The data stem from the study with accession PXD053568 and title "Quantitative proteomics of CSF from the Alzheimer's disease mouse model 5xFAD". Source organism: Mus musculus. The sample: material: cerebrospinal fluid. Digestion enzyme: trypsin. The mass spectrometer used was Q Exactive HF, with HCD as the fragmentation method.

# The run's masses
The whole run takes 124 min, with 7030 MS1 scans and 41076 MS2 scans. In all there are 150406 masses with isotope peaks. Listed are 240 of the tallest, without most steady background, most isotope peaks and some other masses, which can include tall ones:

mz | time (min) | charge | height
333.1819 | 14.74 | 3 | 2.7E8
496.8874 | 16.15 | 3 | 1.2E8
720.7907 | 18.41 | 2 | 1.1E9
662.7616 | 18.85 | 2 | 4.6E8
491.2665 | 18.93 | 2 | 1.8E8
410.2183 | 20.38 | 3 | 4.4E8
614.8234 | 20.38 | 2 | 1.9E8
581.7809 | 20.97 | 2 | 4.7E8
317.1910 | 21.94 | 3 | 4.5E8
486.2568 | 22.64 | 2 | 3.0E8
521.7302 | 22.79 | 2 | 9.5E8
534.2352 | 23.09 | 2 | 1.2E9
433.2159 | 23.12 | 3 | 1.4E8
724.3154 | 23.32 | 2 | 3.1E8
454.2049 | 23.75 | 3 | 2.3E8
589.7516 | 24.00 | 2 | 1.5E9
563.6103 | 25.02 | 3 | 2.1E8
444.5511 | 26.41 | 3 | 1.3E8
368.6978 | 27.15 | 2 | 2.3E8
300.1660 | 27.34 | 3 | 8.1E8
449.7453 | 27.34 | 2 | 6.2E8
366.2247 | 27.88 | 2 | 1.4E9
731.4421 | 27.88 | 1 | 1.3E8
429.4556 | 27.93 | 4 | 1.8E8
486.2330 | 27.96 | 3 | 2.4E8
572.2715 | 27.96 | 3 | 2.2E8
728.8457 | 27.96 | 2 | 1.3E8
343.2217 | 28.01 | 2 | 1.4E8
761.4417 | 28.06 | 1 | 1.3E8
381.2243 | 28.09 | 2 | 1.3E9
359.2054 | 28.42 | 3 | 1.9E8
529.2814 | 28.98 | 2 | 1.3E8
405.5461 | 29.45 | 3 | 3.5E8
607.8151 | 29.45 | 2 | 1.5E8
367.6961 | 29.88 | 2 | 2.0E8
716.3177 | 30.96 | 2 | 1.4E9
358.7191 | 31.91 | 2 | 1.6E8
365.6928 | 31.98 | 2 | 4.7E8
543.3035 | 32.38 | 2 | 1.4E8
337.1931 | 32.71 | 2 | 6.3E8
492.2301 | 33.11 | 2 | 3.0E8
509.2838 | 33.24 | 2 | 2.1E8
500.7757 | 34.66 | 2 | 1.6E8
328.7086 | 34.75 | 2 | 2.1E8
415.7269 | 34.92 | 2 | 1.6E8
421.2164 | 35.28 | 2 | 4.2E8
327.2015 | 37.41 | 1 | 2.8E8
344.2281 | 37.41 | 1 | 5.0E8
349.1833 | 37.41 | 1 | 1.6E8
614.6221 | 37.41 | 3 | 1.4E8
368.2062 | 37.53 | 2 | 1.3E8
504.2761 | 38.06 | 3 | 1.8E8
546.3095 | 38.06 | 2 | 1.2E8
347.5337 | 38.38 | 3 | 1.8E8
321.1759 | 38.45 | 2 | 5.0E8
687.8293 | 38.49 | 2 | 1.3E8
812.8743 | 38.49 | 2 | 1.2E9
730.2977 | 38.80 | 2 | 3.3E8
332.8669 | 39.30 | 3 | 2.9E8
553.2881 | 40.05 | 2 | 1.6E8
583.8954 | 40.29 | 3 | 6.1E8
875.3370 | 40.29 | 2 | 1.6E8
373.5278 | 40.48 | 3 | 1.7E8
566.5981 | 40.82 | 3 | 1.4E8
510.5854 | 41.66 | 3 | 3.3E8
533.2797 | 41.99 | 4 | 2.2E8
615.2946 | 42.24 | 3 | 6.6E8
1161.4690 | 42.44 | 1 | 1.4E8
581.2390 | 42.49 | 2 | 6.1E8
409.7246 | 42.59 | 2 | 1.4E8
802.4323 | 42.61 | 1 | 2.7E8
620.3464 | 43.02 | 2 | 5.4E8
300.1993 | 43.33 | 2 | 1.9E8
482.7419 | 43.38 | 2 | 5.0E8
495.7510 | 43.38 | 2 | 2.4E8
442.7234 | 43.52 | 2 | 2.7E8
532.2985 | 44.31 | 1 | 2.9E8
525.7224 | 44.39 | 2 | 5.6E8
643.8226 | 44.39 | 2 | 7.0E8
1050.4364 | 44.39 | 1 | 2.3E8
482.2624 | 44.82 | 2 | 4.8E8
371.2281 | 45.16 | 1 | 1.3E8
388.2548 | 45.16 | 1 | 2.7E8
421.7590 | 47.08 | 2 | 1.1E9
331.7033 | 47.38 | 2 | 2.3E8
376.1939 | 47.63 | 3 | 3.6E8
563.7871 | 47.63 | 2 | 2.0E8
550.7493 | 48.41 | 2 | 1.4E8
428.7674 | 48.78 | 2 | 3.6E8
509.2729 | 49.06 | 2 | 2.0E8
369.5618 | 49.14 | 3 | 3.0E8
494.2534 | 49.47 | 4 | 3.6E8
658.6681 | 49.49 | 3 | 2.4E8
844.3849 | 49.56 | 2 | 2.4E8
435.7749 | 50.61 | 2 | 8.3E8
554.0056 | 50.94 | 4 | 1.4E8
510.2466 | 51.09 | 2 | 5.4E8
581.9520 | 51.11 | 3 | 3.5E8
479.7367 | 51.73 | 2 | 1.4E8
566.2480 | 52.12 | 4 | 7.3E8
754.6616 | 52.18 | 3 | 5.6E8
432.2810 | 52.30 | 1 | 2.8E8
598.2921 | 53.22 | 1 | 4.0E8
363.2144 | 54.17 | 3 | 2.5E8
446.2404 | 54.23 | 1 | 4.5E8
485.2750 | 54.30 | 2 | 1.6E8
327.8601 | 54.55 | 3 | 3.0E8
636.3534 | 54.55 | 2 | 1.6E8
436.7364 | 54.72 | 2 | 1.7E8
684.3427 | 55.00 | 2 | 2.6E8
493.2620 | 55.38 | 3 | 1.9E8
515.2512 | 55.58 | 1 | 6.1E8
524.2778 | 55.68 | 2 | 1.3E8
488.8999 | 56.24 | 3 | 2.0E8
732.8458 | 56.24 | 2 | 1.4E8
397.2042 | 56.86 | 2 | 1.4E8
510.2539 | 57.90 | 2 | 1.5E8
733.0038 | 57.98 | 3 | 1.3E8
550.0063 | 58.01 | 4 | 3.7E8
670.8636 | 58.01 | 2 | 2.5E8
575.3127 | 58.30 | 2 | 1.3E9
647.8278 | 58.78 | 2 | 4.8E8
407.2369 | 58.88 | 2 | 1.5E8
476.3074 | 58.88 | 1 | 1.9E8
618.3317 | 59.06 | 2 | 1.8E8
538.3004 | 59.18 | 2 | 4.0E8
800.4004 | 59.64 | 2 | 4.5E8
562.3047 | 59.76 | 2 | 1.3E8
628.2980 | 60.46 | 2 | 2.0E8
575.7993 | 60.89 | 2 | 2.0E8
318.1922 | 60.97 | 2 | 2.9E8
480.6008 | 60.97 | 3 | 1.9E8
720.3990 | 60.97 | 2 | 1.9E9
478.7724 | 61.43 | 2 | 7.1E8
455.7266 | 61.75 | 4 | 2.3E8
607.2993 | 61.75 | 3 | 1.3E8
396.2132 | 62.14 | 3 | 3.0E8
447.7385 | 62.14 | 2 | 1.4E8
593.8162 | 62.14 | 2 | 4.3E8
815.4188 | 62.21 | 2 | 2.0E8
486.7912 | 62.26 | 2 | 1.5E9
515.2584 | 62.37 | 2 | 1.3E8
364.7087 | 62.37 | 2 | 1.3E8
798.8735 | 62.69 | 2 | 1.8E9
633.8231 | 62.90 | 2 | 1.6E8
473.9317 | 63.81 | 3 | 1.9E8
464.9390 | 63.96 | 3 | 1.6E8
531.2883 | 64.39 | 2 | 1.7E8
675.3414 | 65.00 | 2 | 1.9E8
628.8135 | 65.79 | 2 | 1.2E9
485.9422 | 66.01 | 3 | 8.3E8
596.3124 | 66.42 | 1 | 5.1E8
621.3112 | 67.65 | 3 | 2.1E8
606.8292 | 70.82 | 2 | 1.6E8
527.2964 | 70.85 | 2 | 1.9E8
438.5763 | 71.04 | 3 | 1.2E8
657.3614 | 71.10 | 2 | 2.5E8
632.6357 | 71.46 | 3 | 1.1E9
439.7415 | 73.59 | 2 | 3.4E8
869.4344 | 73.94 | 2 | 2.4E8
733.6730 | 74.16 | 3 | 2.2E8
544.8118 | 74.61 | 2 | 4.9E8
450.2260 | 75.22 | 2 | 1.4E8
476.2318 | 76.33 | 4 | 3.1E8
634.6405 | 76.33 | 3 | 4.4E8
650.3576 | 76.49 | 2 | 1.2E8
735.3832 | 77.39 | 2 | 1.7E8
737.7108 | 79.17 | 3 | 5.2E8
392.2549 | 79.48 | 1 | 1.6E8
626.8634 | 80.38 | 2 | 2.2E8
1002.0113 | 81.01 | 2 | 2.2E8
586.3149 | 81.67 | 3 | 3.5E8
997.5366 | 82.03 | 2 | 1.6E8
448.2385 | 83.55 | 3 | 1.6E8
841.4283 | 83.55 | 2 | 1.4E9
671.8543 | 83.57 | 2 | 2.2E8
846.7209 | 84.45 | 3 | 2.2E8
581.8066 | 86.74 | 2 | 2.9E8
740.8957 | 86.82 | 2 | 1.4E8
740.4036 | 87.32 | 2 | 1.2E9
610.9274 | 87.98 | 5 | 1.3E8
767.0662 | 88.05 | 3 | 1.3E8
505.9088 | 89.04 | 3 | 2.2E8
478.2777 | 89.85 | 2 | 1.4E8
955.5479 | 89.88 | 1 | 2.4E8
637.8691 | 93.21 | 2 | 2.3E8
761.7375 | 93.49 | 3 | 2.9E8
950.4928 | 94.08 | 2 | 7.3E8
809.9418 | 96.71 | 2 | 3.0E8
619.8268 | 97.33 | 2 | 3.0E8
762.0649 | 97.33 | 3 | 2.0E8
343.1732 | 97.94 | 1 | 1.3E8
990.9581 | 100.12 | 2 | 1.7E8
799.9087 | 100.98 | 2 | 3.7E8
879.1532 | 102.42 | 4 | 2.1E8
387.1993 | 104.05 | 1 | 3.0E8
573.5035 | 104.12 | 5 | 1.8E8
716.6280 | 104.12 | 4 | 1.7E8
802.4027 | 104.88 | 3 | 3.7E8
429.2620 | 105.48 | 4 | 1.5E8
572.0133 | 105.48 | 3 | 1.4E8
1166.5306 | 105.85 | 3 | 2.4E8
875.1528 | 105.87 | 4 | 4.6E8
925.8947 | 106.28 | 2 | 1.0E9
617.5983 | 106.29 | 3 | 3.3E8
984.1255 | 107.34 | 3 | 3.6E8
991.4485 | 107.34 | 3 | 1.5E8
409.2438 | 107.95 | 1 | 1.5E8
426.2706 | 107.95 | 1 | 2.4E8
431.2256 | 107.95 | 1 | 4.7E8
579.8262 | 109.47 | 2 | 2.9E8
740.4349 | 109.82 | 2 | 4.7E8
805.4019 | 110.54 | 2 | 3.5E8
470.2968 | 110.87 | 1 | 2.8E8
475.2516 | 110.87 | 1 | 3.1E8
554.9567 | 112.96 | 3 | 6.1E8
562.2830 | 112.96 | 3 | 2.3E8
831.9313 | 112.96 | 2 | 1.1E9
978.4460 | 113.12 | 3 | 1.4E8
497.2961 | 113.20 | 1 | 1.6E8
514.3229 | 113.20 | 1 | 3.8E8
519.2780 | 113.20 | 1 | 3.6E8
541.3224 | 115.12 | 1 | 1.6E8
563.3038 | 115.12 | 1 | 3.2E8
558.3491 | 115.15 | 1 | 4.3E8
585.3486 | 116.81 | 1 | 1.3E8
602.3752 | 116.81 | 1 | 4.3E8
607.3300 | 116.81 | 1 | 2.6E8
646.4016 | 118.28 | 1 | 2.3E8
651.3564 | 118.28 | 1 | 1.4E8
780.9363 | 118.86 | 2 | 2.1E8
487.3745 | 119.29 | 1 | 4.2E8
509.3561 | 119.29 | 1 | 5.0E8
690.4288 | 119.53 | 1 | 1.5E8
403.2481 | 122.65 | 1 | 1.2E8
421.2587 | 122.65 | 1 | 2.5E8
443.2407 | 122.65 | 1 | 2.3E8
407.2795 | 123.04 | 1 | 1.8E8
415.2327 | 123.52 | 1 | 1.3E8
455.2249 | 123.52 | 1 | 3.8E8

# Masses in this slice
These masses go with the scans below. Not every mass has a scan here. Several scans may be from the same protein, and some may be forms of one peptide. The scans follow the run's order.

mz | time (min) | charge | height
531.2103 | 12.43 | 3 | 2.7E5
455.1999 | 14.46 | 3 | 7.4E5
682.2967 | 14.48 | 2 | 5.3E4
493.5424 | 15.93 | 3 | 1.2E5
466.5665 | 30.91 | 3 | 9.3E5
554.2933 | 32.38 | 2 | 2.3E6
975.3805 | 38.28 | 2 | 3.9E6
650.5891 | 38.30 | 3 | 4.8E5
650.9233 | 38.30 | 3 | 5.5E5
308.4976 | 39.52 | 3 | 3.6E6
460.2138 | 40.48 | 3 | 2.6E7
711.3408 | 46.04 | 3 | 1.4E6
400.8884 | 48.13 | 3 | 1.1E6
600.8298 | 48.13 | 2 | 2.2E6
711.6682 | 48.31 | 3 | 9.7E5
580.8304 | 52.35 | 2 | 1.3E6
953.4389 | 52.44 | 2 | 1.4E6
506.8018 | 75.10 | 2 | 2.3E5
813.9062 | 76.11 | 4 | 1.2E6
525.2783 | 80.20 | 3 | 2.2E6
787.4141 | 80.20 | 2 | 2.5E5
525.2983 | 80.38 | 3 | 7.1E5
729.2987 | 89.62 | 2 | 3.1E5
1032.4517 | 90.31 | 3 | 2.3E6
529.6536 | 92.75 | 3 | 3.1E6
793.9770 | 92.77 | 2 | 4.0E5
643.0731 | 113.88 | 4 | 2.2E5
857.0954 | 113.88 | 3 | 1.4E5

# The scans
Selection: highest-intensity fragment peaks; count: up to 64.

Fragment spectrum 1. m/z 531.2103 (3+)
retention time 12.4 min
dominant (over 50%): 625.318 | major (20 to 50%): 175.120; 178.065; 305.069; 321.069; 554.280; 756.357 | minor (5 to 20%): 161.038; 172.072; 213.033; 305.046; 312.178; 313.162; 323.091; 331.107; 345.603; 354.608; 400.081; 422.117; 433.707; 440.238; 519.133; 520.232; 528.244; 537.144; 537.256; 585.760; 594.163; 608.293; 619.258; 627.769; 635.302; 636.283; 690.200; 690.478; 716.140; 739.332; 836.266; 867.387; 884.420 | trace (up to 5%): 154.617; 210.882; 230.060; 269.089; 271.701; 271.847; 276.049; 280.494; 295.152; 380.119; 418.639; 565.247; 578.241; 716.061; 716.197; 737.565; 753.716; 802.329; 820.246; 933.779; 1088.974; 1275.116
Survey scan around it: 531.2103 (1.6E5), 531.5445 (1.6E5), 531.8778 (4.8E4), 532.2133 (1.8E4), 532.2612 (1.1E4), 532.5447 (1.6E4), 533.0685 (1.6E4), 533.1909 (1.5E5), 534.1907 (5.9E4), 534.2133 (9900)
Call: C[Carbamidomethyl]C[Carbamidomethyl]TDGNQMANQHR (prob. 99%)
Annotated peaks: 175.120 -> y1, 312.178 -> y2, 440.238 -> y3, 554.280 -> y4, 625.318 -> y5, 313.162 -> y5^2+, 756.357 -> y6, 884.420 -> y7, 528.244 -> y9^2+, 585.760 -> y10^2+, 636.283 -> y11^2+, 321.069 -> b2, 422.117 -> b3, 537.144 -> b4, 594.163 -> b5, 836.266 -> b7, 295.152 -> y2-17, 537.256 -> y4-17, 608.293 -> y5-17, 739.332 -> y6-17, 867.387 -> y7-17, 627.769 -> y11-17^2+, 519.133 -> b4-18, 690.200 -> b6-18, 172.072 -> int(GN)

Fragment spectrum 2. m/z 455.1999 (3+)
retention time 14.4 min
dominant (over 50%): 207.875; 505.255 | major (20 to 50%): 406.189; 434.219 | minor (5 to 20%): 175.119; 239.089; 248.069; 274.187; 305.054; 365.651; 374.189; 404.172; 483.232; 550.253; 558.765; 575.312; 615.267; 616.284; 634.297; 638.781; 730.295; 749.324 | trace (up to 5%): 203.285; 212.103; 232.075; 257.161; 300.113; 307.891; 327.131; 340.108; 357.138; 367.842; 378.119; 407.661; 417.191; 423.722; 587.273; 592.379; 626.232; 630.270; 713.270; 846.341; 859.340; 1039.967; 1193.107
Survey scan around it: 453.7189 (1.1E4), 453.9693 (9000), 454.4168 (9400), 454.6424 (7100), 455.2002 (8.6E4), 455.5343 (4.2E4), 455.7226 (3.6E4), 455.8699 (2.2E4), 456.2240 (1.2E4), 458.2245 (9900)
Call: SC[Carbamidomethyl]RPNDEAC[Carbamidomethyl]VR (prob. 99%)
Annotated peaks: 175.119 -> y1, 274.187 -> y2, 434.219 -> y3, 505.255 -> y4, 634.297 -> y5, 749.324 -> y6, 558.765 -> y9^2+, 638.781 -> y10^2+, 248.069 -> b2, 404.172 -> b3, 615.267 -> b5, 730.295 -> b6, 365.651 -> b6^2+, 859.340 -> b7, 257.161 -> y2-17, 417.191 -> y3-17, 616.284 -> y5-18, 846.341 -> y7-17, 550.253 -> y9-17^2+, 630.270 -> y10-17^2+, 713.270 -> b6-17, 357.138 -> b6-17^2+, 587.273 -> a5, 212.103 -> int(PN), 232.075 -> int(AC[Carbamidomethyl]), 327.131 -> int(PND), 483.232 -> int(RPND)

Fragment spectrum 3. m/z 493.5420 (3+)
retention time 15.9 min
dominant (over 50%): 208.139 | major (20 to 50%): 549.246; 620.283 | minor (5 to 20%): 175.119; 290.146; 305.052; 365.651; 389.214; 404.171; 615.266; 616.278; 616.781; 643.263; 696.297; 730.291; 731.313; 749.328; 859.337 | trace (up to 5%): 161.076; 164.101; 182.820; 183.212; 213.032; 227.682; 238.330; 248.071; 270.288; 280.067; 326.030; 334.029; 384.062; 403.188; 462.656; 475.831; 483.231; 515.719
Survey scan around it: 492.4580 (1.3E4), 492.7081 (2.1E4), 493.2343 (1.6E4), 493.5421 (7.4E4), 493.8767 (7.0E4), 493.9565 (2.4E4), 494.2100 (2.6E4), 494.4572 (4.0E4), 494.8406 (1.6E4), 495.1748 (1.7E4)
Compared with scan 2, this peptide measures about 115.03 Da heavier. Recurring here: scan 2's b2, b3, b5, b6, b6^2+ and b7. Moved by the same mass: that scan's y1 to 290.146 (y2 here), y2 to 389.214 (y3 here), y3 to 549.246 (y4 here), y4 to 620.283 (y5 here), y5 to 749.328 (y6 here).
Call: SC[Carbamidomethyl]RPNDEAC[Carbamidomethyl]VRD (prob. 99%)
Annotated peaks: 290.146 -> y2, 389.214 -> y3, 549.246 -> y4, 620.283 -> y5, 749.328 -> y6, 616.278 -> y10^2+, 696.297 -> y11^2+, 248.071 -> b2, 404.171 -> b3, 615.266 -> b5, 730.291 -> b6, 365.651 -> b6^2+, 859.337 -> b7, 731.313 -> y6-18, 483.231 -> int(RPND), 616.781 -> y10^2+ iso1

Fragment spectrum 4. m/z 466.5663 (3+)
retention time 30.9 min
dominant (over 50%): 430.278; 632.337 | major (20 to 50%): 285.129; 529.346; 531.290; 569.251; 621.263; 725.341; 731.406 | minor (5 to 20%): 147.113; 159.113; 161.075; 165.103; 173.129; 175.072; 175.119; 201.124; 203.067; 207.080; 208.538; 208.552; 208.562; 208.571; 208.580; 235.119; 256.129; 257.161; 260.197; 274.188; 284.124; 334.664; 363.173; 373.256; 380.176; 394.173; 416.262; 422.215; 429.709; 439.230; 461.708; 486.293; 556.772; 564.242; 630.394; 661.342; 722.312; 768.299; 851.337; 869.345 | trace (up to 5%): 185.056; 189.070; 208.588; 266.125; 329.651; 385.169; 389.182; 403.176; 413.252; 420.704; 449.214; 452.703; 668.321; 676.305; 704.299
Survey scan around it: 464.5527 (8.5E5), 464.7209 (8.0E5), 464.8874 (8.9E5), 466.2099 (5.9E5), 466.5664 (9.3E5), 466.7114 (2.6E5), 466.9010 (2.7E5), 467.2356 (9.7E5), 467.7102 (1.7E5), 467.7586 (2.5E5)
Call: RYEDGM[Oxidation]TVGVVR (prob. 99%)
Annotated peaks: 175.119 -> y1, 274.188 -> y2, 373.256 -> y3, 430.278 -> y4, 529.346 -> y5, 630.394 -> y6, 449.214 -> b3, 564.242 -> b4, 621.263 -> b5, 768.299 -> b6, 869.345 -> b7, 257.161 -> y2-17, 413.252 -> y4-17, 704.299 -> b6-64, 851.337 -> b7-18

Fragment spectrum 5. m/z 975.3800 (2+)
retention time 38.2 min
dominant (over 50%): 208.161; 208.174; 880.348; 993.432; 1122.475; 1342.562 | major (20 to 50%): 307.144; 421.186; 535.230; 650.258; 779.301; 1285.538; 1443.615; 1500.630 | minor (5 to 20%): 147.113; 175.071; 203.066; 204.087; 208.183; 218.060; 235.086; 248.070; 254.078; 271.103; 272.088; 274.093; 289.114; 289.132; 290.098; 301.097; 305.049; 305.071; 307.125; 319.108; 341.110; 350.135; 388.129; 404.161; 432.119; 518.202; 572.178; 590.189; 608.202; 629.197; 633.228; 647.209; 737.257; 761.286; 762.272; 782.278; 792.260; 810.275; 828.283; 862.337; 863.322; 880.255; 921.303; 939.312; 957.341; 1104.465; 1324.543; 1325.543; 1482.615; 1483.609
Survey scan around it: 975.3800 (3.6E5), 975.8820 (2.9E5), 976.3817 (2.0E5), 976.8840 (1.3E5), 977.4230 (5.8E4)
Call: DSSC[Carbamidomethyl]GTGYELTEDNNC[Carbamidomethyl]K (prob. 99%)
Annotated peaks: 147.113 -> y1, 307.144 -> y2, 421.186 -> y3, 535.230 -> y4, 650.258 -> y5, 779.301 -> y6, 880.348 -> y7, 993.432 -> y8, 1122.475 -> y9, 1285.538 -> y10, 1342.562 -> y11, 1443.615 -> y12, 1500.630 -> y13, 203.066 -> b2, 290.098 -> b3, 608.202 -> b6, 828.283 -> b8, 289.132 -> y2-18, 404.161 -> y3-17, 518.202 -> y4-17, 633.228 -> y5-17, 761.286 -> y6-18, 762.272 -> y6-17, 862.337 -> y7-18, 863.322 -> y7-17, 1104.465 -> y9-18, 1324.543 -> y11-18, 1325.543 -> y11-17, 1482.615 -> y13-18, 1483.609 -> y13-17, 272.088 -> b3-18, 432.119 -> b4-18, 590.189 -> b6-18, 647.209 -> b7-18, 810.275 -> b8-18, 939.312 -> b9-18, 175.071 -> a2, 218.060 -> int(C[Carbamidomethyl]G), 248.070 -> int(SC[Carbamidomethyl]), 301.097 -> int(C[Carbamidomethyl]GT-18), 319.108 -> int(C[Carbamidomethyl]GT), 350.135 -> int(GYE)

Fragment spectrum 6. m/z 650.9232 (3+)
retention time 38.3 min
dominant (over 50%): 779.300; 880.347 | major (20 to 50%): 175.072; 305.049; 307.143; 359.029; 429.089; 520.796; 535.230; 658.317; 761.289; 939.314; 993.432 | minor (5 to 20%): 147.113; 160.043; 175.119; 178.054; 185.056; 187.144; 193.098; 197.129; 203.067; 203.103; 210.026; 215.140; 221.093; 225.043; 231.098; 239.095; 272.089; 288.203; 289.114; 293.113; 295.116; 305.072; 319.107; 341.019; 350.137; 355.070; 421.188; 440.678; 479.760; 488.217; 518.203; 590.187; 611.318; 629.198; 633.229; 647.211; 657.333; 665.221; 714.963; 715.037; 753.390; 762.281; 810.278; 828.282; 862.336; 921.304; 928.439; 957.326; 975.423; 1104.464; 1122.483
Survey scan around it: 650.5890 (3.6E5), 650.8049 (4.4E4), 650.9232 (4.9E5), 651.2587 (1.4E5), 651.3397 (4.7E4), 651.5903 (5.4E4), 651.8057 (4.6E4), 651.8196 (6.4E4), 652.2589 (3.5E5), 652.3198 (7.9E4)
Call: DSSC[Carbamidomethyl]GTGYELTEDNNC[Carbamidomethyl]K with an M+1 precursor (prob. 99%)
Annotated peaks: 147.113 -> y1, 307.143 -> y2, 421.188 -> y3, 535.230 -> y4, 779.300 -> y6, 880.347 -> y7, 440.678 -> y7^2+, 993.432 -> y8, 1122.483 -> y9, 203.067 -> b2, 665.221 -> b7, 828.282 -> b8, 957.326 -> b9, 518.203 -> y4-17, 633.229 -> y5-17, 761.289 -> y6-18, 862.336 -> y7-18, 975.423 -> y8-18, 488.217 -> y8-18^2+, 1104.464 -> y9-18, 185.056 -> b2-18, 272.089 -> b3-18, 590.187 -> b6-18, 647.211 -> b7-18, 810.278 -> b8-18, 939.314 -> b9-18, 175.072 -> a2, 187.144 -> int(LT-28), 193.098 -> int(GY-28), 197.129 -> int(LT-18), 203.103 -> int(TE-28), 215.140 -> int(LT), 221.093 -> int(GY), 231.098 -> int(TE), 293.113 -> int(YE), 319.107 -> int(C[Carbamidomethyl]GT), 350.137 -> int(GYE)

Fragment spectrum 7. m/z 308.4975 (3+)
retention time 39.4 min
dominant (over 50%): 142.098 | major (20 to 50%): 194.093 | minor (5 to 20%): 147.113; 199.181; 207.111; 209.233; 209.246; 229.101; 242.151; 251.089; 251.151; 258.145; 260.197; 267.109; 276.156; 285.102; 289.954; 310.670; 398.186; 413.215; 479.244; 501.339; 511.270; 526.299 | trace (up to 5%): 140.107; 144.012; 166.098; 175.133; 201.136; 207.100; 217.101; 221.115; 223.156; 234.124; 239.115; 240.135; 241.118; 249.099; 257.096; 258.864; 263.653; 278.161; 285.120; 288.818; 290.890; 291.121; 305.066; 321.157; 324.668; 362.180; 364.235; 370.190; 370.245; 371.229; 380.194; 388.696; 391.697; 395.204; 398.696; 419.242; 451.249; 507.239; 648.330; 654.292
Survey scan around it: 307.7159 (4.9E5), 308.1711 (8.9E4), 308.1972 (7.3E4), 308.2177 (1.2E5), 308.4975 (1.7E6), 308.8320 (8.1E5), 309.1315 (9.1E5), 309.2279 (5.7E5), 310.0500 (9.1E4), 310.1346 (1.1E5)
Call: HM[Oxidation]IIHEK (prob. 70%)
Annotated peaks: 147.113 -> y1, 276.156 -> y2, 413.215 -> y3, 207.111 -> y3^2+, 526.299 -> y4, 263.653 -> y4^2+, 285.102 -> b2, 398.186 -> b3, 511.270 -> b4, 648.330 -> b5, 324.668 -> b5^2+, 258.145 -> y2-18, 395.204 -> y3-18, 370.190 -> a3, 362.180 -> int(IHE-18), 364.235 -> int(IIH), 380.194 -> int(IHE)

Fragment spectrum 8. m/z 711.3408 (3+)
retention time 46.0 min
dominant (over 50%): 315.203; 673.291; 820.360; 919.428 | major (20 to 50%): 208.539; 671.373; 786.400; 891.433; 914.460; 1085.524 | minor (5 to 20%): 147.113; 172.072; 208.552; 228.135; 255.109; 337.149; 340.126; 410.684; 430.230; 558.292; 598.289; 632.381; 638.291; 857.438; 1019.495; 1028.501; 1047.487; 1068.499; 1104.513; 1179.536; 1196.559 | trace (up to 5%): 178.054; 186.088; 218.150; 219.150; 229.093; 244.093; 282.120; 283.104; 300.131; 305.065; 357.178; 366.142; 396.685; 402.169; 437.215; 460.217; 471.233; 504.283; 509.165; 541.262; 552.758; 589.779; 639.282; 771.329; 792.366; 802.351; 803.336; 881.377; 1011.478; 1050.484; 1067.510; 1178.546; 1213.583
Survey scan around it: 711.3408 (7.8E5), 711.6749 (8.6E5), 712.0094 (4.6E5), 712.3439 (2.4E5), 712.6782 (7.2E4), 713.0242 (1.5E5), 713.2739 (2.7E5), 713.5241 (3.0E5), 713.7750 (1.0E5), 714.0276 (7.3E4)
Call: ARENSDFVQGNGADLQDPAK (prob. 99%)
Annotated peaks: 147.113 -> y1, 218.150 -> y2, 315.203 -> y3, 430.230 -> y4, 558.292 -> y5, 671.373 -> y6, 786.400 -> y7, 857.438 -> y8, 914.460 -> y9, 1028.501 -> y10, 1085.524 -> y11, 1213.583 -> y12, 471.233 -> b4, 673.291 -> b6, 337.149 -> b6^2+, 820.360 -> b7, 410.684 -> b7^2+, 919.428 -> b8, 460.217 -> b8^2+, 1047.487 -> b9, 1104.513 -> b10, 552.758 -> b10^2+, 638.291 -> b12^2+, 541.262 -> y5-17, 1011.478 -> y10-17, 1067.510 -> y11-18, 1068.499 -> y11-17, 1196.559 -> y12-17, 598.289 -> y12-18^2+, 802.351 -> b7-18, 803.336 -> b7-17, 402.169 -> b7-17^2+, 792.366 -> a7, 891.433 -> a8, 1019.495 -> a9, 172.072 -> int(GN), 186.088 -> int(QG), 228.135 -> int(VQ), 229.093 -> int(GNG), 244.093 -> int(EN), 300.131 -> int(QGN), 357.178 -> int(DLQ)

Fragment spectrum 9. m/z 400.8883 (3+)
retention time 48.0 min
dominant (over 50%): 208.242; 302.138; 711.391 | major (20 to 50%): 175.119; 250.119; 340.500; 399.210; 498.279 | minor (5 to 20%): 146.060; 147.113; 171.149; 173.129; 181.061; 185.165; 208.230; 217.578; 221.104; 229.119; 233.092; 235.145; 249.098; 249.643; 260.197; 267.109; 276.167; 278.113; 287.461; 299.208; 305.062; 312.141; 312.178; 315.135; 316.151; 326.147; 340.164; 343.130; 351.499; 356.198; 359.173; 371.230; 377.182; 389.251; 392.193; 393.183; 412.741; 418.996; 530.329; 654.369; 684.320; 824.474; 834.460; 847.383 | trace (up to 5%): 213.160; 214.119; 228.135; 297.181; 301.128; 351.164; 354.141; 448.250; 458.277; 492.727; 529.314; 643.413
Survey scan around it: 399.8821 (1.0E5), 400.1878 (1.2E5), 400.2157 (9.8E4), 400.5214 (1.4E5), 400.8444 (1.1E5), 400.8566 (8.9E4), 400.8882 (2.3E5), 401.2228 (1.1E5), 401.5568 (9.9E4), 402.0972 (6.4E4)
Call: NYVLGGVVSHR (prob. 99%)
Annotated peaks: 175.119 -> y1, 312.178 -> y2, 399.210 -> y3, 498.279 -> y4, 249.643 -> y4^2+, 654.369 -> y6, 711.391 -> y7, 356.198 -> y7^2+, 824.474 -> y8, 412.741 -> y8^2+, 278.113 -> b2, 377.182 -> b3, 359.173 -> b3-18, 250.119 -> a2, 214.119 -> int(GGV), 228.135 -> int(LGG)

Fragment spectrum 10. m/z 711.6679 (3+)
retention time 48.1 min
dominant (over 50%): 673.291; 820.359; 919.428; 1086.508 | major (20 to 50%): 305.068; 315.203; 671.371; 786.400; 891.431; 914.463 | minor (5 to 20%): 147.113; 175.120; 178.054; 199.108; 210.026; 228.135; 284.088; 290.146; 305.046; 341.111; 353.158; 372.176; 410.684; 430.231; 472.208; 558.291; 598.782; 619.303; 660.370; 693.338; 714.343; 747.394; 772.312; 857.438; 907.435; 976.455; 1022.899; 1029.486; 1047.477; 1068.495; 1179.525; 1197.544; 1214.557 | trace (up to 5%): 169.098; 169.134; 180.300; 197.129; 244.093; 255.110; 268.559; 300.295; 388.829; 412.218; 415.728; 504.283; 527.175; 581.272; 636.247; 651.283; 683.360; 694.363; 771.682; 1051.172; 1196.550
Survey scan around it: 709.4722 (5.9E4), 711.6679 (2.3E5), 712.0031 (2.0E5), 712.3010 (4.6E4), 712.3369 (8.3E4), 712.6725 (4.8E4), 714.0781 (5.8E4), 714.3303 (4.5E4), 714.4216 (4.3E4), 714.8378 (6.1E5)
Compared with scan 8, this peptide measures about 0.98 Da heavier. The peaks in common include scan 8's y1, y3, y4, y5, y6, y7, y8 and y9. Moved by the same mass: scan 8's y10 to 1029.486, y11 to 1086.508, y12 to 1214.557.
Call: ARENSDFVQGN[Deamidated]GADLQDPAK (prob. 99%)
Annotated peaks: 147.113 -> y1, 315.203 -> y3, 430.231 -> y4, 558.291 -> y5, 671.371 -> y6, 786.400 -> y7, 857.438 -> y8, 914.463 -> y9, 1029.486 -> y10, 1086.508 -> y11, 1214.557 -> y12, 673.291 -> b6, 820.359 -> b7, 410.684 -> b7^2+, 919.428 -> b8, 1047.477 -> b9, 412.218 -> y4-18, 1068.495 -> y11-18, 1196.550 -> y12-18, 1197.544 -> y12-17, 598.782 -> y12-18^2+, 891.431 -> a8, 169.098 -> int(PA), 228.135 -> int(VQ), 244.093 -> int(EN), 472.208 -> int(DLQD)

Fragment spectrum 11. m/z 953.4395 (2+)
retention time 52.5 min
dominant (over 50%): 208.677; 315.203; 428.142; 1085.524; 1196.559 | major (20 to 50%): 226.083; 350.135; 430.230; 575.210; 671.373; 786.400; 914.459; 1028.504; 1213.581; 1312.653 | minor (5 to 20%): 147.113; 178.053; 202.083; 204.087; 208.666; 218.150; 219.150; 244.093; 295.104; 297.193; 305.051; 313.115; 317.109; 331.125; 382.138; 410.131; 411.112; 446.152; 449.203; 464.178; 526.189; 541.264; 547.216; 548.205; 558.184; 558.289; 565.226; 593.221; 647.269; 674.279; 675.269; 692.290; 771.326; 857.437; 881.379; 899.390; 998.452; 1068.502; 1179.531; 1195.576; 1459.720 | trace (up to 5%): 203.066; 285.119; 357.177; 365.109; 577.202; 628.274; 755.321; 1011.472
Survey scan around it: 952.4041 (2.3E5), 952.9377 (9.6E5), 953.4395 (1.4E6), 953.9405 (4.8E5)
Call: ENSDFVQGNGADLQDPAK with an M+1 precursor (prob. 99%)
Annotated peaks: 147.113 -> y1, 218.150 -> y2, 315.203 -> y3, 430.230 -> y4, 558.289 -> y5, 671.373 -> y6, 786.400 -> y7, 857.437 -> y8, 914.459 -> y9, 1028.504 -> y10, 1085.524 -> y11, 1213.581 -> y12, 1312.653 -> y13, 1459.720 -> y14, 244.093 -> b2, 331.125 -> b3, 446.152 -> b4, 593.221 -> b5, 692.290 -> b6, 297.193 -> y3-18, 541.264 -> y5-17, 1011.472 -> y10-17, 1068.502 -> y11-17, 1195.576 -> y12-18, 1196.559 -> y12-17, 226.083 -> b2-18, 313.115 -> b3-18, 428.142 -> b4-18, 575.210 -> b5-18, 674.279 -> b6-18, 675.269 -> b6-17, 565.226 -> a5, 202.083 -> int(NS), 203.066 -> int(SD), 317.109 -> int(NSD), 350.135 -> int(SDF), 357.177 -> int(DLQ), 449.203 -> int(SDFV), 464.178 -> int(NSDF)

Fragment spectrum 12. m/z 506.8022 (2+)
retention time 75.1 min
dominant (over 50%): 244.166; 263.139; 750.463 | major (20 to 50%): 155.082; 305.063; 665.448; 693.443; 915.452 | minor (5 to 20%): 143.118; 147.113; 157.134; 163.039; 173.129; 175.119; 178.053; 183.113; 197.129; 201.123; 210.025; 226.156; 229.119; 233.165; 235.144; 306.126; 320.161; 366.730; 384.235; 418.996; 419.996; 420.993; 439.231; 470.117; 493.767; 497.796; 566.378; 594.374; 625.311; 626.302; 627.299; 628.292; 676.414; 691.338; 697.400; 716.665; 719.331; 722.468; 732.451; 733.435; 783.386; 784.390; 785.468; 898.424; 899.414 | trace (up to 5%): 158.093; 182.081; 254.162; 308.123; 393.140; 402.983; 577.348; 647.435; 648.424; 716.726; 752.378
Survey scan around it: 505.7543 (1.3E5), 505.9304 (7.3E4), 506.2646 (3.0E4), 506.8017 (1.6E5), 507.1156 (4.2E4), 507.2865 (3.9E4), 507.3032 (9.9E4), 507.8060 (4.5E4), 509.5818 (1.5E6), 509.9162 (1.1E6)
Call: QVRPIVGPF (prob. 99%)
Annotated peaks: 263.139 -> y2, 320.161 -> y3, 785.468 -> y7, 384.235 -> b3, 594.374 -> b5, 693.443 -> b6, 750.463 -> b7, 577.348 -> b5-17, 676.414 -> b6-17, 732.451 -> b7-18, 733.435 -> b7-17, 366.730 -> b7-18^2+, 566.378 -> a5, 665.448 -> a6, 722.468 -> a7, 497.796 -> parent-18^2+

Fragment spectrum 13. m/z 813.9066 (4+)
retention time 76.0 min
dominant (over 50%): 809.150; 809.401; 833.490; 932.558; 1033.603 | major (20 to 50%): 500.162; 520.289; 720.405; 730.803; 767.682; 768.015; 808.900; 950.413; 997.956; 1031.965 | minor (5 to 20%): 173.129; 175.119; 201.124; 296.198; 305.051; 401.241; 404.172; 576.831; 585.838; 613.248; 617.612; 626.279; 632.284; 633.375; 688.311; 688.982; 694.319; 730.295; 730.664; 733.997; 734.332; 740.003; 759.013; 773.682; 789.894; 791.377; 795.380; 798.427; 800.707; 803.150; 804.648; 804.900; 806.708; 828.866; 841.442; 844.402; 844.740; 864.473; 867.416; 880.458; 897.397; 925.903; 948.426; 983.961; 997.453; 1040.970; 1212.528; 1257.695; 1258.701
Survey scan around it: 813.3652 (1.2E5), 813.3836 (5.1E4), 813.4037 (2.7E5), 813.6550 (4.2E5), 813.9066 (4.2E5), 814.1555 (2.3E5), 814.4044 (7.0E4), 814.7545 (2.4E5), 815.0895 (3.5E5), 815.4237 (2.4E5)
Call: SC[Carbamidomethyl]RPNDEAC[Carbamidomethyl]VRDPVHTVSHTVISLPTFR with an M+2 precursor (prob. 99%)
Annotated peaks: 175.119 -> y1, 520.289 -> y4, 633.375 -> y5, 720.405 -> y6, 833.490 -> y7, 932.558 -> y8, 1033.603 -> y9, 585.838 -> y10^2+, 1257.695 -> y11, 404.172 -> b3, 730.295 -> b6, 730.803 -> b12^2+, 828.866 -> b14^2+, 897.397 -> b15^2+, 632.284 -> b16^3+, 997.453 -> b17^2+, 1040.970 -> b18^2+, 694.319 -> b18^3+, 740.003 -> b19^3+, 773.682 -> b20^3+, 806.708 -> b21^3+, 844.402 -> b22^3+, 576.831 -> y10-18^2+, 1031.965 -> b18-18^2+, 808.900 -> parent-18^4+, 809.150 -> parent-17^4+, 173.129 -> int(TV-28), 201.124 -> int(TV), 401.241 -> int(TVIS), 809.401 -> parent-17^4+ iso1, 844.740 -> b22^3+ iso1, 997.956 -> b17^2+ iso1, 1258.701 -> y11 iso1

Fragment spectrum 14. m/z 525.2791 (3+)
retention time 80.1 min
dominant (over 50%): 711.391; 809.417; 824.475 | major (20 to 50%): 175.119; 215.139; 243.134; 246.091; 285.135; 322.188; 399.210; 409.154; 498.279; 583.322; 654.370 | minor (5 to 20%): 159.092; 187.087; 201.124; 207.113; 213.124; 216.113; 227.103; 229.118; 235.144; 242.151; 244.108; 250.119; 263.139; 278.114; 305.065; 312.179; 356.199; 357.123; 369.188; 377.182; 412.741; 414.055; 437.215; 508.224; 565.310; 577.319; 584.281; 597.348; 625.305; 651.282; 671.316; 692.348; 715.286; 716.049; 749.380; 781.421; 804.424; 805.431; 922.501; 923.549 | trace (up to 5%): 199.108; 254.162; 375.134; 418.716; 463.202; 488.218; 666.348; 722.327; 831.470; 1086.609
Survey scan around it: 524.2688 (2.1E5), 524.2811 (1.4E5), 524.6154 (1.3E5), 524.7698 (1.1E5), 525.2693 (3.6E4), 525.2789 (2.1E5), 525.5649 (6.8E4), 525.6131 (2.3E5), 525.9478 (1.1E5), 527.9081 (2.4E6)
Relative to scan 9, this peptide measures about 373.17 Da heavier. Shared peaks include that scan's y2, y3, y4, y6, y7, y7^2+, y8 and y8^2+. Shifted by that mass: that scan's b2 to 651.282 (b5 here).
Call: LEMNYVLGGVVSHR (prob. 99%)
Annotated peaks: 175.119 -> y1, 312.179 -> y2, 399.210 -> y3, 498.279 -> y4, 597.348 -> y5, 654.370 -> y6, 711.391 -> y7, 356.199 -> y7^2+, 824.475 -> y8, 412.741 -> y8^2+, 923.549 -> y9, 1086.609 -> y10, 666.348 -> y12^2+, 243.134 -> b2, 488.218 -> b4, 651.282 -> b5, 215.139 -> a2, 235.144 -> int(YV-28), 246.091 -> int(MN), 250.119 -> int(NY-28), 263.139 -> int(YV), 278.114 -> int(NY), 357.123 -> int(EMN-18), 375.134 -> int(EMN), 377.182 -> int(NYV), 409.154 -> int(MNY), 508.224 -> int(MNYV)

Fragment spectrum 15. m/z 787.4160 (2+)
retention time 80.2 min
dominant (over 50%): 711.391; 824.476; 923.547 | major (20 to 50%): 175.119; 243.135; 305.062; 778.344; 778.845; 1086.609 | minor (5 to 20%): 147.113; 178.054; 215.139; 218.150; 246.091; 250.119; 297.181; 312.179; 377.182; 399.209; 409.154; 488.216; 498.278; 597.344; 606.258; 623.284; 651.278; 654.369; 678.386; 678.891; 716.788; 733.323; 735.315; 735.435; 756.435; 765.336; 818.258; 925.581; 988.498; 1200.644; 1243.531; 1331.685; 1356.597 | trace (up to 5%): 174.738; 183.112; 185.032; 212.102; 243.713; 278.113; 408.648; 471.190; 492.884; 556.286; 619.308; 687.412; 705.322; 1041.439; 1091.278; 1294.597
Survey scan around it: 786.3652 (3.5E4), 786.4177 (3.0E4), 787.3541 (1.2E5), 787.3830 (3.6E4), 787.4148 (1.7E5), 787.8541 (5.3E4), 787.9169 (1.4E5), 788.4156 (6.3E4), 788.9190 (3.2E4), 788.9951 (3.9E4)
The same neutral mass as scan 14, at another charge and at about the same time. The peaks in common include that scan's y3, y4, y5, y6, y7, y8, y9 and y10.
Call: LEMNYVLGGVVSHR (prob. 99%)
Annotated peaks: 175.119 -> y1, 312.179 -> y2, 399.209 -> y3, 498.278 -> y4, 597.344 -> y5, 654.369 -> y6, 711.391 -> y7, 824.476 -> y8, 923.547 -> y9, 1086.609 -> y10, 1200.644 -> y11, 1331.685 -> y12, 243.135 -> b2, 488.216 -> b4, 651.278 -> b5, 471.190 -> b4-17, 733.323 -> b6-17, 215.139 -> a2, 623.284 -> a5, 246.091 -> int(MN), 250.119 -> int(NY-28), 278.113 -> int(NY), 377.182 -> int(NYV), 409.154 -> int(MNY)

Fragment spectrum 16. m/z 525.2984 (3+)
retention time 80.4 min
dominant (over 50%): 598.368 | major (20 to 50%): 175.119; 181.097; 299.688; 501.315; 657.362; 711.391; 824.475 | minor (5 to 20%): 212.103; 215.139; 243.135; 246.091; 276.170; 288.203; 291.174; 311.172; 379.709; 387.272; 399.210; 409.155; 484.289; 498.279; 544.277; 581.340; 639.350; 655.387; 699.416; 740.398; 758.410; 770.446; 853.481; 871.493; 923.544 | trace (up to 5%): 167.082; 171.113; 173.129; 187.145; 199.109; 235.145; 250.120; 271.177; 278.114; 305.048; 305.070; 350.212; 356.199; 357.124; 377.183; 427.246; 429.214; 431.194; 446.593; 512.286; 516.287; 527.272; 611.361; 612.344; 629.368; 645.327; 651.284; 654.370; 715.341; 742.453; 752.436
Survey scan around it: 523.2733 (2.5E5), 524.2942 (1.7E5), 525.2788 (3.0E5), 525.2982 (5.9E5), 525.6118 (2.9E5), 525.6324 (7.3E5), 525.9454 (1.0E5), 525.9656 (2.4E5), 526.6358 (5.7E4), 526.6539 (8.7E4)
Call: LEKNYVLGGVVSHR with an M+3 precursor (prob. 98%)
Annotated peaks: 175.119 -> y1, 399.210 -> y3, 498.279 -> y4, 654.370 -> y6, 711.391 -> y7, 356.199 -> y7^2+, 824.475 -> y8, 923.544 -> y9, 243.135 -> b2, 215.139 -> a2, 377.183 -> int(NYV)

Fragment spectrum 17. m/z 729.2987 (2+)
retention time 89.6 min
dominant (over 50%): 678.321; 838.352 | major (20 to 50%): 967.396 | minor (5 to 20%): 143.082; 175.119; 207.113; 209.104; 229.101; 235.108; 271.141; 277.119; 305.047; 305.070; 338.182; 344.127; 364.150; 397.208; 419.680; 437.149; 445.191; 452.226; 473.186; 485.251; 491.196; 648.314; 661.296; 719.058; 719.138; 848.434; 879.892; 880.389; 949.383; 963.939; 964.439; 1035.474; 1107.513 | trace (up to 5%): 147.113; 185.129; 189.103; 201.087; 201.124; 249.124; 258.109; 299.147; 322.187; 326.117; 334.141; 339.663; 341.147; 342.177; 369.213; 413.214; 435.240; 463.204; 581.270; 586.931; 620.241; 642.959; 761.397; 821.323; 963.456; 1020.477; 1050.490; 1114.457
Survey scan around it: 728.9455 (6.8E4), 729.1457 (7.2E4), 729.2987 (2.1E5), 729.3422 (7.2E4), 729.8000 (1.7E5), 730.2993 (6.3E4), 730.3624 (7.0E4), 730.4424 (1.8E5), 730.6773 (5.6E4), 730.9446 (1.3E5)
Call: C[Pyro-carbamidomethyl]LSFEC[Carbamidomethyl]PENYR (prob. 70%)
Annotated peaks: 175.119 -> y1, 338.182 -> y2, 452.226 -> y3, 581.270 -> y4, 678.321 -> y5, 339.663 -> y5^2+, 838.352 -> y6, 419.680 -> y6^2+, 967.396 -> y7, 1114.457 -> y8, 344.127 -> b3, 491.196 -> b4, 620.241 -> b5, 661.296 -> y5-17, 821.323 -> y6-17, 949.383 -> y7-18, 326.117 -> b3-18, 473.186 -> b4-18, 229.101 -> a2, 463.204 -> a4, 201.124 -> int(LS), 207.113 -> int(SF-28), 235.108 -> int(SF), 249.124 -> int(FE-28), 277.119 -> int(FE), 341.147 -> int(PEN), 364.150 -> int(SFE), 437.149 -> int(FEC[Carbamidomethyl])

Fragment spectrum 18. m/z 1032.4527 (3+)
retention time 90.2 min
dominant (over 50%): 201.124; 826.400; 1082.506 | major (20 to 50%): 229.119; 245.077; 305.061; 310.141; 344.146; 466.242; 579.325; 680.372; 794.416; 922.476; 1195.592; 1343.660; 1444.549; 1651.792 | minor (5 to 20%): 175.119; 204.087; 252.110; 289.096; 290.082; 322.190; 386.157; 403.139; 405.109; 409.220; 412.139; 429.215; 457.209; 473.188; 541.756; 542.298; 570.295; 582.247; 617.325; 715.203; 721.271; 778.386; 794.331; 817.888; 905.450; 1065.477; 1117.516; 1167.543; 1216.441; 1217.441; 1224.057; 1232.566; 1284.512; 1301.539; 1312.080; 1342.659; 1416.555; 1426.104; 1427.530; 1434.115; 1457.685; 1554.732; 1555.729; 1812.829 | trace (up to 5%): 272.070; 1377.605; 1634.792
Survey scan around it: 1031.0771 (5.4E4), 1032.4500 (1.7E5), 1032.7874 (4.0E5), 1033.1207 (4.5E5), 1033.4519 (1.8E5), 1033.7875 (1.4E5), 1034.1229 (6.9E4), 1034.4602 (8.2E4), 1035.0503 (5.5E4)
Call: DIDEC[Carbamidomethyl]ETGIHNC[Carbamidomethyl]PPDFIC[Carbamidomethyl]QNTLGSFR (prob. 99%)
Annotated peaks: 175.119 -> y1, 322.190 -> y2, 409.220 -> y3, 466.242 -> y4, 579.325 -> y5, 680.372 -> y6, 794.416 -> y7, 922.476 -> y8, 1082.506 -> y9, 541.756 -> y9^2+, 1195.592 -> y10, 1342.659 -> y11, 1457.685 -> y12, 1554.732 -> y13, 1651.792 -> y14, 826.400 -> y14^2+, 1167.543 -> y20^2+, 1312.080 -> y22^2+, 1434.115 -> y24^2+, 229.119 -> b2, 344.146 -> b3, 473.188 -> b4, 1284.512 -> b11, 1444.549 -> b12, 905.450 -> y8-17, 1065.477 -> y9-17, 817.888 -> y14-17^2+, 1427.530 -> b12-17, 201.124 -> a2, 1416.555 -> a12, 245.077 -> int(DE), 252.110 -> int(HN), 272.070 -> int(EC[Carbamidomethyl]-18), 289.096 -> int(C[Carbamidomethyl]Q), 290.082 -> int(EC[Carbamidomethyl]), 310.141 -> int(PPD), 403.139 -> int(C[Carbamidomethyl]QN), 405.109 -> int(DEC[Carbamidomethyl]), 412.139 -> int(HNC[Carbamidomethyl]), 457.209 -> int(PPDF), 570.295 -> int(PPDFI), 1343.660 -> y11 iso1, 1555.729 -> y13 iso1

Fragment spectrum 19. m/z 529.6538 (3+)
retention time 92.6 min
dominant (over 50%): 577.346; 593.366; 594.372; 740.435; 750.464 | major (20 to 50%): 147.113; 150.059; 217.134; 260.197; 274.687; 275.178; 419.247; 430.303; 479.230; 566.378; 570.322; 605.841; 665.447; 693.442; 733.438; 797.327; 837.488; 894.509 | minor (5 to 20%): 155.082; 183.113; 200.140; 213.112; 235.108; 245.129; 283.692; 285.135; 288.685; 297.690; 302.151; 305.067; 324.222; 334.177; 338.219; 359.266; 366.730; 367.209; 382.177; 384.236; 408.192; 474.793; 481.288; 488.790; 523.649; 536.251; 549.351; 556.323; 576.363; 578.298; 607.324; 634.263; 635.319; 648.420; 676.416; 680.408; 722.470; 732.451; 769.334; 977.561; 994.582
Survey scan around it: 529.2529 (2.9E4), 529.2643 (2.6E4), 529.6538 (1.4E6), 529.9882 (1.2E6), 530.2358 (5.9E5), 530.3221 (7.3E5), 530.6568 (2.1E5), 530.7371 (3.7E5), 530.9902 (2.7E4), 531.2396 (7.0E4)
Compared with scan 12, this peptide measures about 574.35 Da heavier. The peaks in common include scan 12's b3, b5, b6 and b7. Moved by the same mass: scan 12's y2 to 837.488 (y7 here), y3 to 894.509 (y8 here).
Call: QVRPIVGPFYAVLK (prob. 99%)
Annotated peaks: 147.113 -> y1, 260.197 -> y2, 359.266 -> y3, 430.303 -> y4, 593.366 -> y5, 740.435 -> y6, 837.488 -> y7, 419.247 -> y7^2+, 894.509 -> y8, 680.408 -> y12^2+, 384.236 -> b3, 481.288 -> b4, 594.372 -> b5, 297.690 -> b5^2+, 693.442 -> b6, 750.464 -> b7, 994.582 -> b9, 367.209 -> b3-17, 576.363 -> b5-18, 577.346 -> b5-17, 288.685 -> b5-18^2+, 676.416 -> b6-17, 338.219 -> b6-18^2+, 732.451 -> b7-18, 733.438 -> b7-17, 366.730 -> b7-18^2+, 977.561 -> b9-17, 488.790 -> b9-18^2+, 570.322 -> b10-18^2+, 605.841 -> b11-18^2+, 200.140 -> a2, 566.378 -> a5, 665.447 -> a6, 722.470 -> a7, 523.649 -> parent-18^3+, 155.082 -> int(GP), 217.134 -> int(PF-28), 235.108 -> int(YA), 245.129 -> int(PF), 302.151 -> int(GPF), 334.177 -> int(YAV), 382.177 -> int(FYA), 408.192 -> int(PFY), 479.230 -> int(PFYA), 578.298 -> int(PFYAV)

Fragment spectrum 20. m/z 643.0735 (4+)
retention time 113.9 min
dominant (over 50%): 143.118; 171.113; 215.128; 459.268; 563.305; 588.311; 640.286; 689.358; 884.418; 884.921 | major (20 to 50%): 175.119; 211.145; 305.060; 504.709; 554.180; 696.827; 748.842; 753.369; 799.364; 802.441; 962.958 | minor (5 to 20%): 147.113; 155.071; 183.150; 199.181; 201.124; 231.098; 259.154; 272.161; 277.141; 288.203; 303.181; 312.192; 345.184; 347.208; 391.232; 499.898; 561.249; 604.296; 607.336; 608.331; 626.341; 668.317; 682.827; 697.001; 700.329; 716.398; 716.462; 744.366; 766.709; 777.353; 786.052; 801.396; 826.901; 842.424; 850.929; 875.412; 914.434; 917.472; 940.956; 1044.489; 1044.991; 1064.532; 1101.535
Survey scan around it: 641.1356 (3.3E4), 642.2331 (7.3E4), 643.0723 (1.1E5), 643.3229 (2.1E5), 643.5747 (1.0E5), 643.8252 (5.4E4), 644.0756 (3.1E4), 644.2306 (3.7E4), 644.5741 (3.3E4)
Call: AVTPLYPANQADIIFDITEGNLR with a calcium ion in place of two protons (+37.947 Da); the site is not settled (prob. 90%)
Annotated peaks: 175.119 -> y1, 288.203 -> y2, 459.268 -> y4, 588.311 -> y5, 689.358 -> y6, 345.184 -> y6^2+, 802.441 -> y7, 917.472 -> y8, 1064.532 -> y9, 914.434 -> y16^2+, 962.958 -> y17^2+, 1044.489 -> y18^2+, 171.113 -> b2, 272.161 -> b3, 143.118 -> a2, 312.192 -> int(TPL), 1044.991 -> y18^2+ iso1

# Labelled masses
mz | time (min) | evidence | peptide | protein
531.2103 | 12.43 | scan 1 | C[Carbamidomethyl]C[Carbamidomethyl]TDGNQMANQHR | Fbln1
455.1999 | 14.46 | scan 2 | SC[Carbamidomethyl]RPNDEAC[Carbamidomethyl]VR | Fbln1
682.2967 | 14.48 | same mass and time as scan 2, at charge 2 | SC[Carbamidomethyl]RPNDEAC[Carbamidomethyl]VR | Fbln1
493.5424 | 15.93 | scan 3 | SC[Carbamidomethyl]RPNDEAC[Carbamidomethyl]VRD | Fbln1
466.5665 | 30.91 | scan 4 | RYEDGM[Oxidation]TVGVVR | Fbln1
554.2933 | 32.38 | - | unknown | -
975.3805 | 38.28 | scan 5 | DSSC[Carbamidomethyl]GTGYELTEDNNC[Carbamidomethyl]K | Fbln1
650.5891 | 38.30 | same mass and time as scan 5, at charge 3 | DSSC[Carbamidomethyl]GTGYELTEDNNC[Carbamidomethyl]K | Fbln1
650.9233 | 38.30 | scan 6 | DSSC[Carbamidomethyl]GTGYELTEDNNC[Carbamidomethyl]K with an M+1 precursor | Fbln1
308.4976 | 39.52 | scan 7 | HM[Oxidation]IIHEK (uncertain) | -
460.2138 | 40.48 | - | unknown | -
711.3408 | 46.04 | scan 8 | ARENSDFVQGNGADLQDPAK | Fbln1
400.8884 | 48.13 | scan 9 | NYVLGGVVSHR | Fbln1
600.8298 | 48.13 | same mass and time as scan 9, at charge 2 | NYVLGGVVSHR | Fbln1
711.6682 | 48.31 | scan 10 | ARENSDFVQGN[Deamidated]GADLQDPAK | Fbln1
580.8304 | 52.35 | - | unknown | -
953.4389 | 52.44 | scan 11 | ENSDFVQGNGADLQDPAK with an M+1 precursor | Fbln1
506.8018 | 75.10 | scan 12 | QVRPIVGPF | Fbln1
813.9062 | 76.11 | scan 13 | SC[Carbamidomethyl]RPNDEAC[Carbamidomethyl]VRDPVHTVSHTVISLPTFR with an M+2 precursor | Fbln1
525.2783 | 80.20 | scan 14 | LEMNYVLGGVVSHR | Fbln1
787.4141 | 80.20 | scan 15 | LEMNYVLGGVVSHR | Fbln1
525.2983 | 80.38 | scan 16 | LEKNYVLGGVVSHR with an M+3 precursor | a variant or close relative of Fbln1
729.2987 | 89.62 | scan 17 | C[Pyro-carbamidomethyl]LSFEC[Carbamidomethyl]PENYR (uncertain) | Fbln1, if the peptide is right
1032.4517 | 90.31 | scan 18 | DIDEC[Carbamidomethyl]ETGIHNC[Carbamidomethyl]PPDFIC[Carbamidomethyl]QNTLGSFR | Fbln1
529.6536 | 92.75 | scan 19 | QVRPIVGPFYAVLK | Fbln1
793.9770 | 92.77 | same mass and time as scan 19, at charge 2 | QVRPIVGPFYAVLK | Fbln1
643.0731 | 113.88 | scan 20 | AVTPLYPANQADIIFDITEGNLR and a calcium ion in place of two protons (+37.947 Da), position not fixed by the fragments | Fbln1
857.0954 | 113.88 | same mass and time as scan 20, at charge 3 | AVTPLYPANQADIIFDITEGNLR and a calcium ion in place of two protons (+37.947 Da), position not fixed by the fragments | Fbln1

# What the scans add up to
- Scans 1, 2, 3, 4, 5, 6, 8, 9, 10, 11, 12, 13, 14, 15, 16, 18, 19 and 20: 15 peptides of Fibulin-1 (Fbln1, Q08879) or of its close relatives. Scan 17 may belong here too.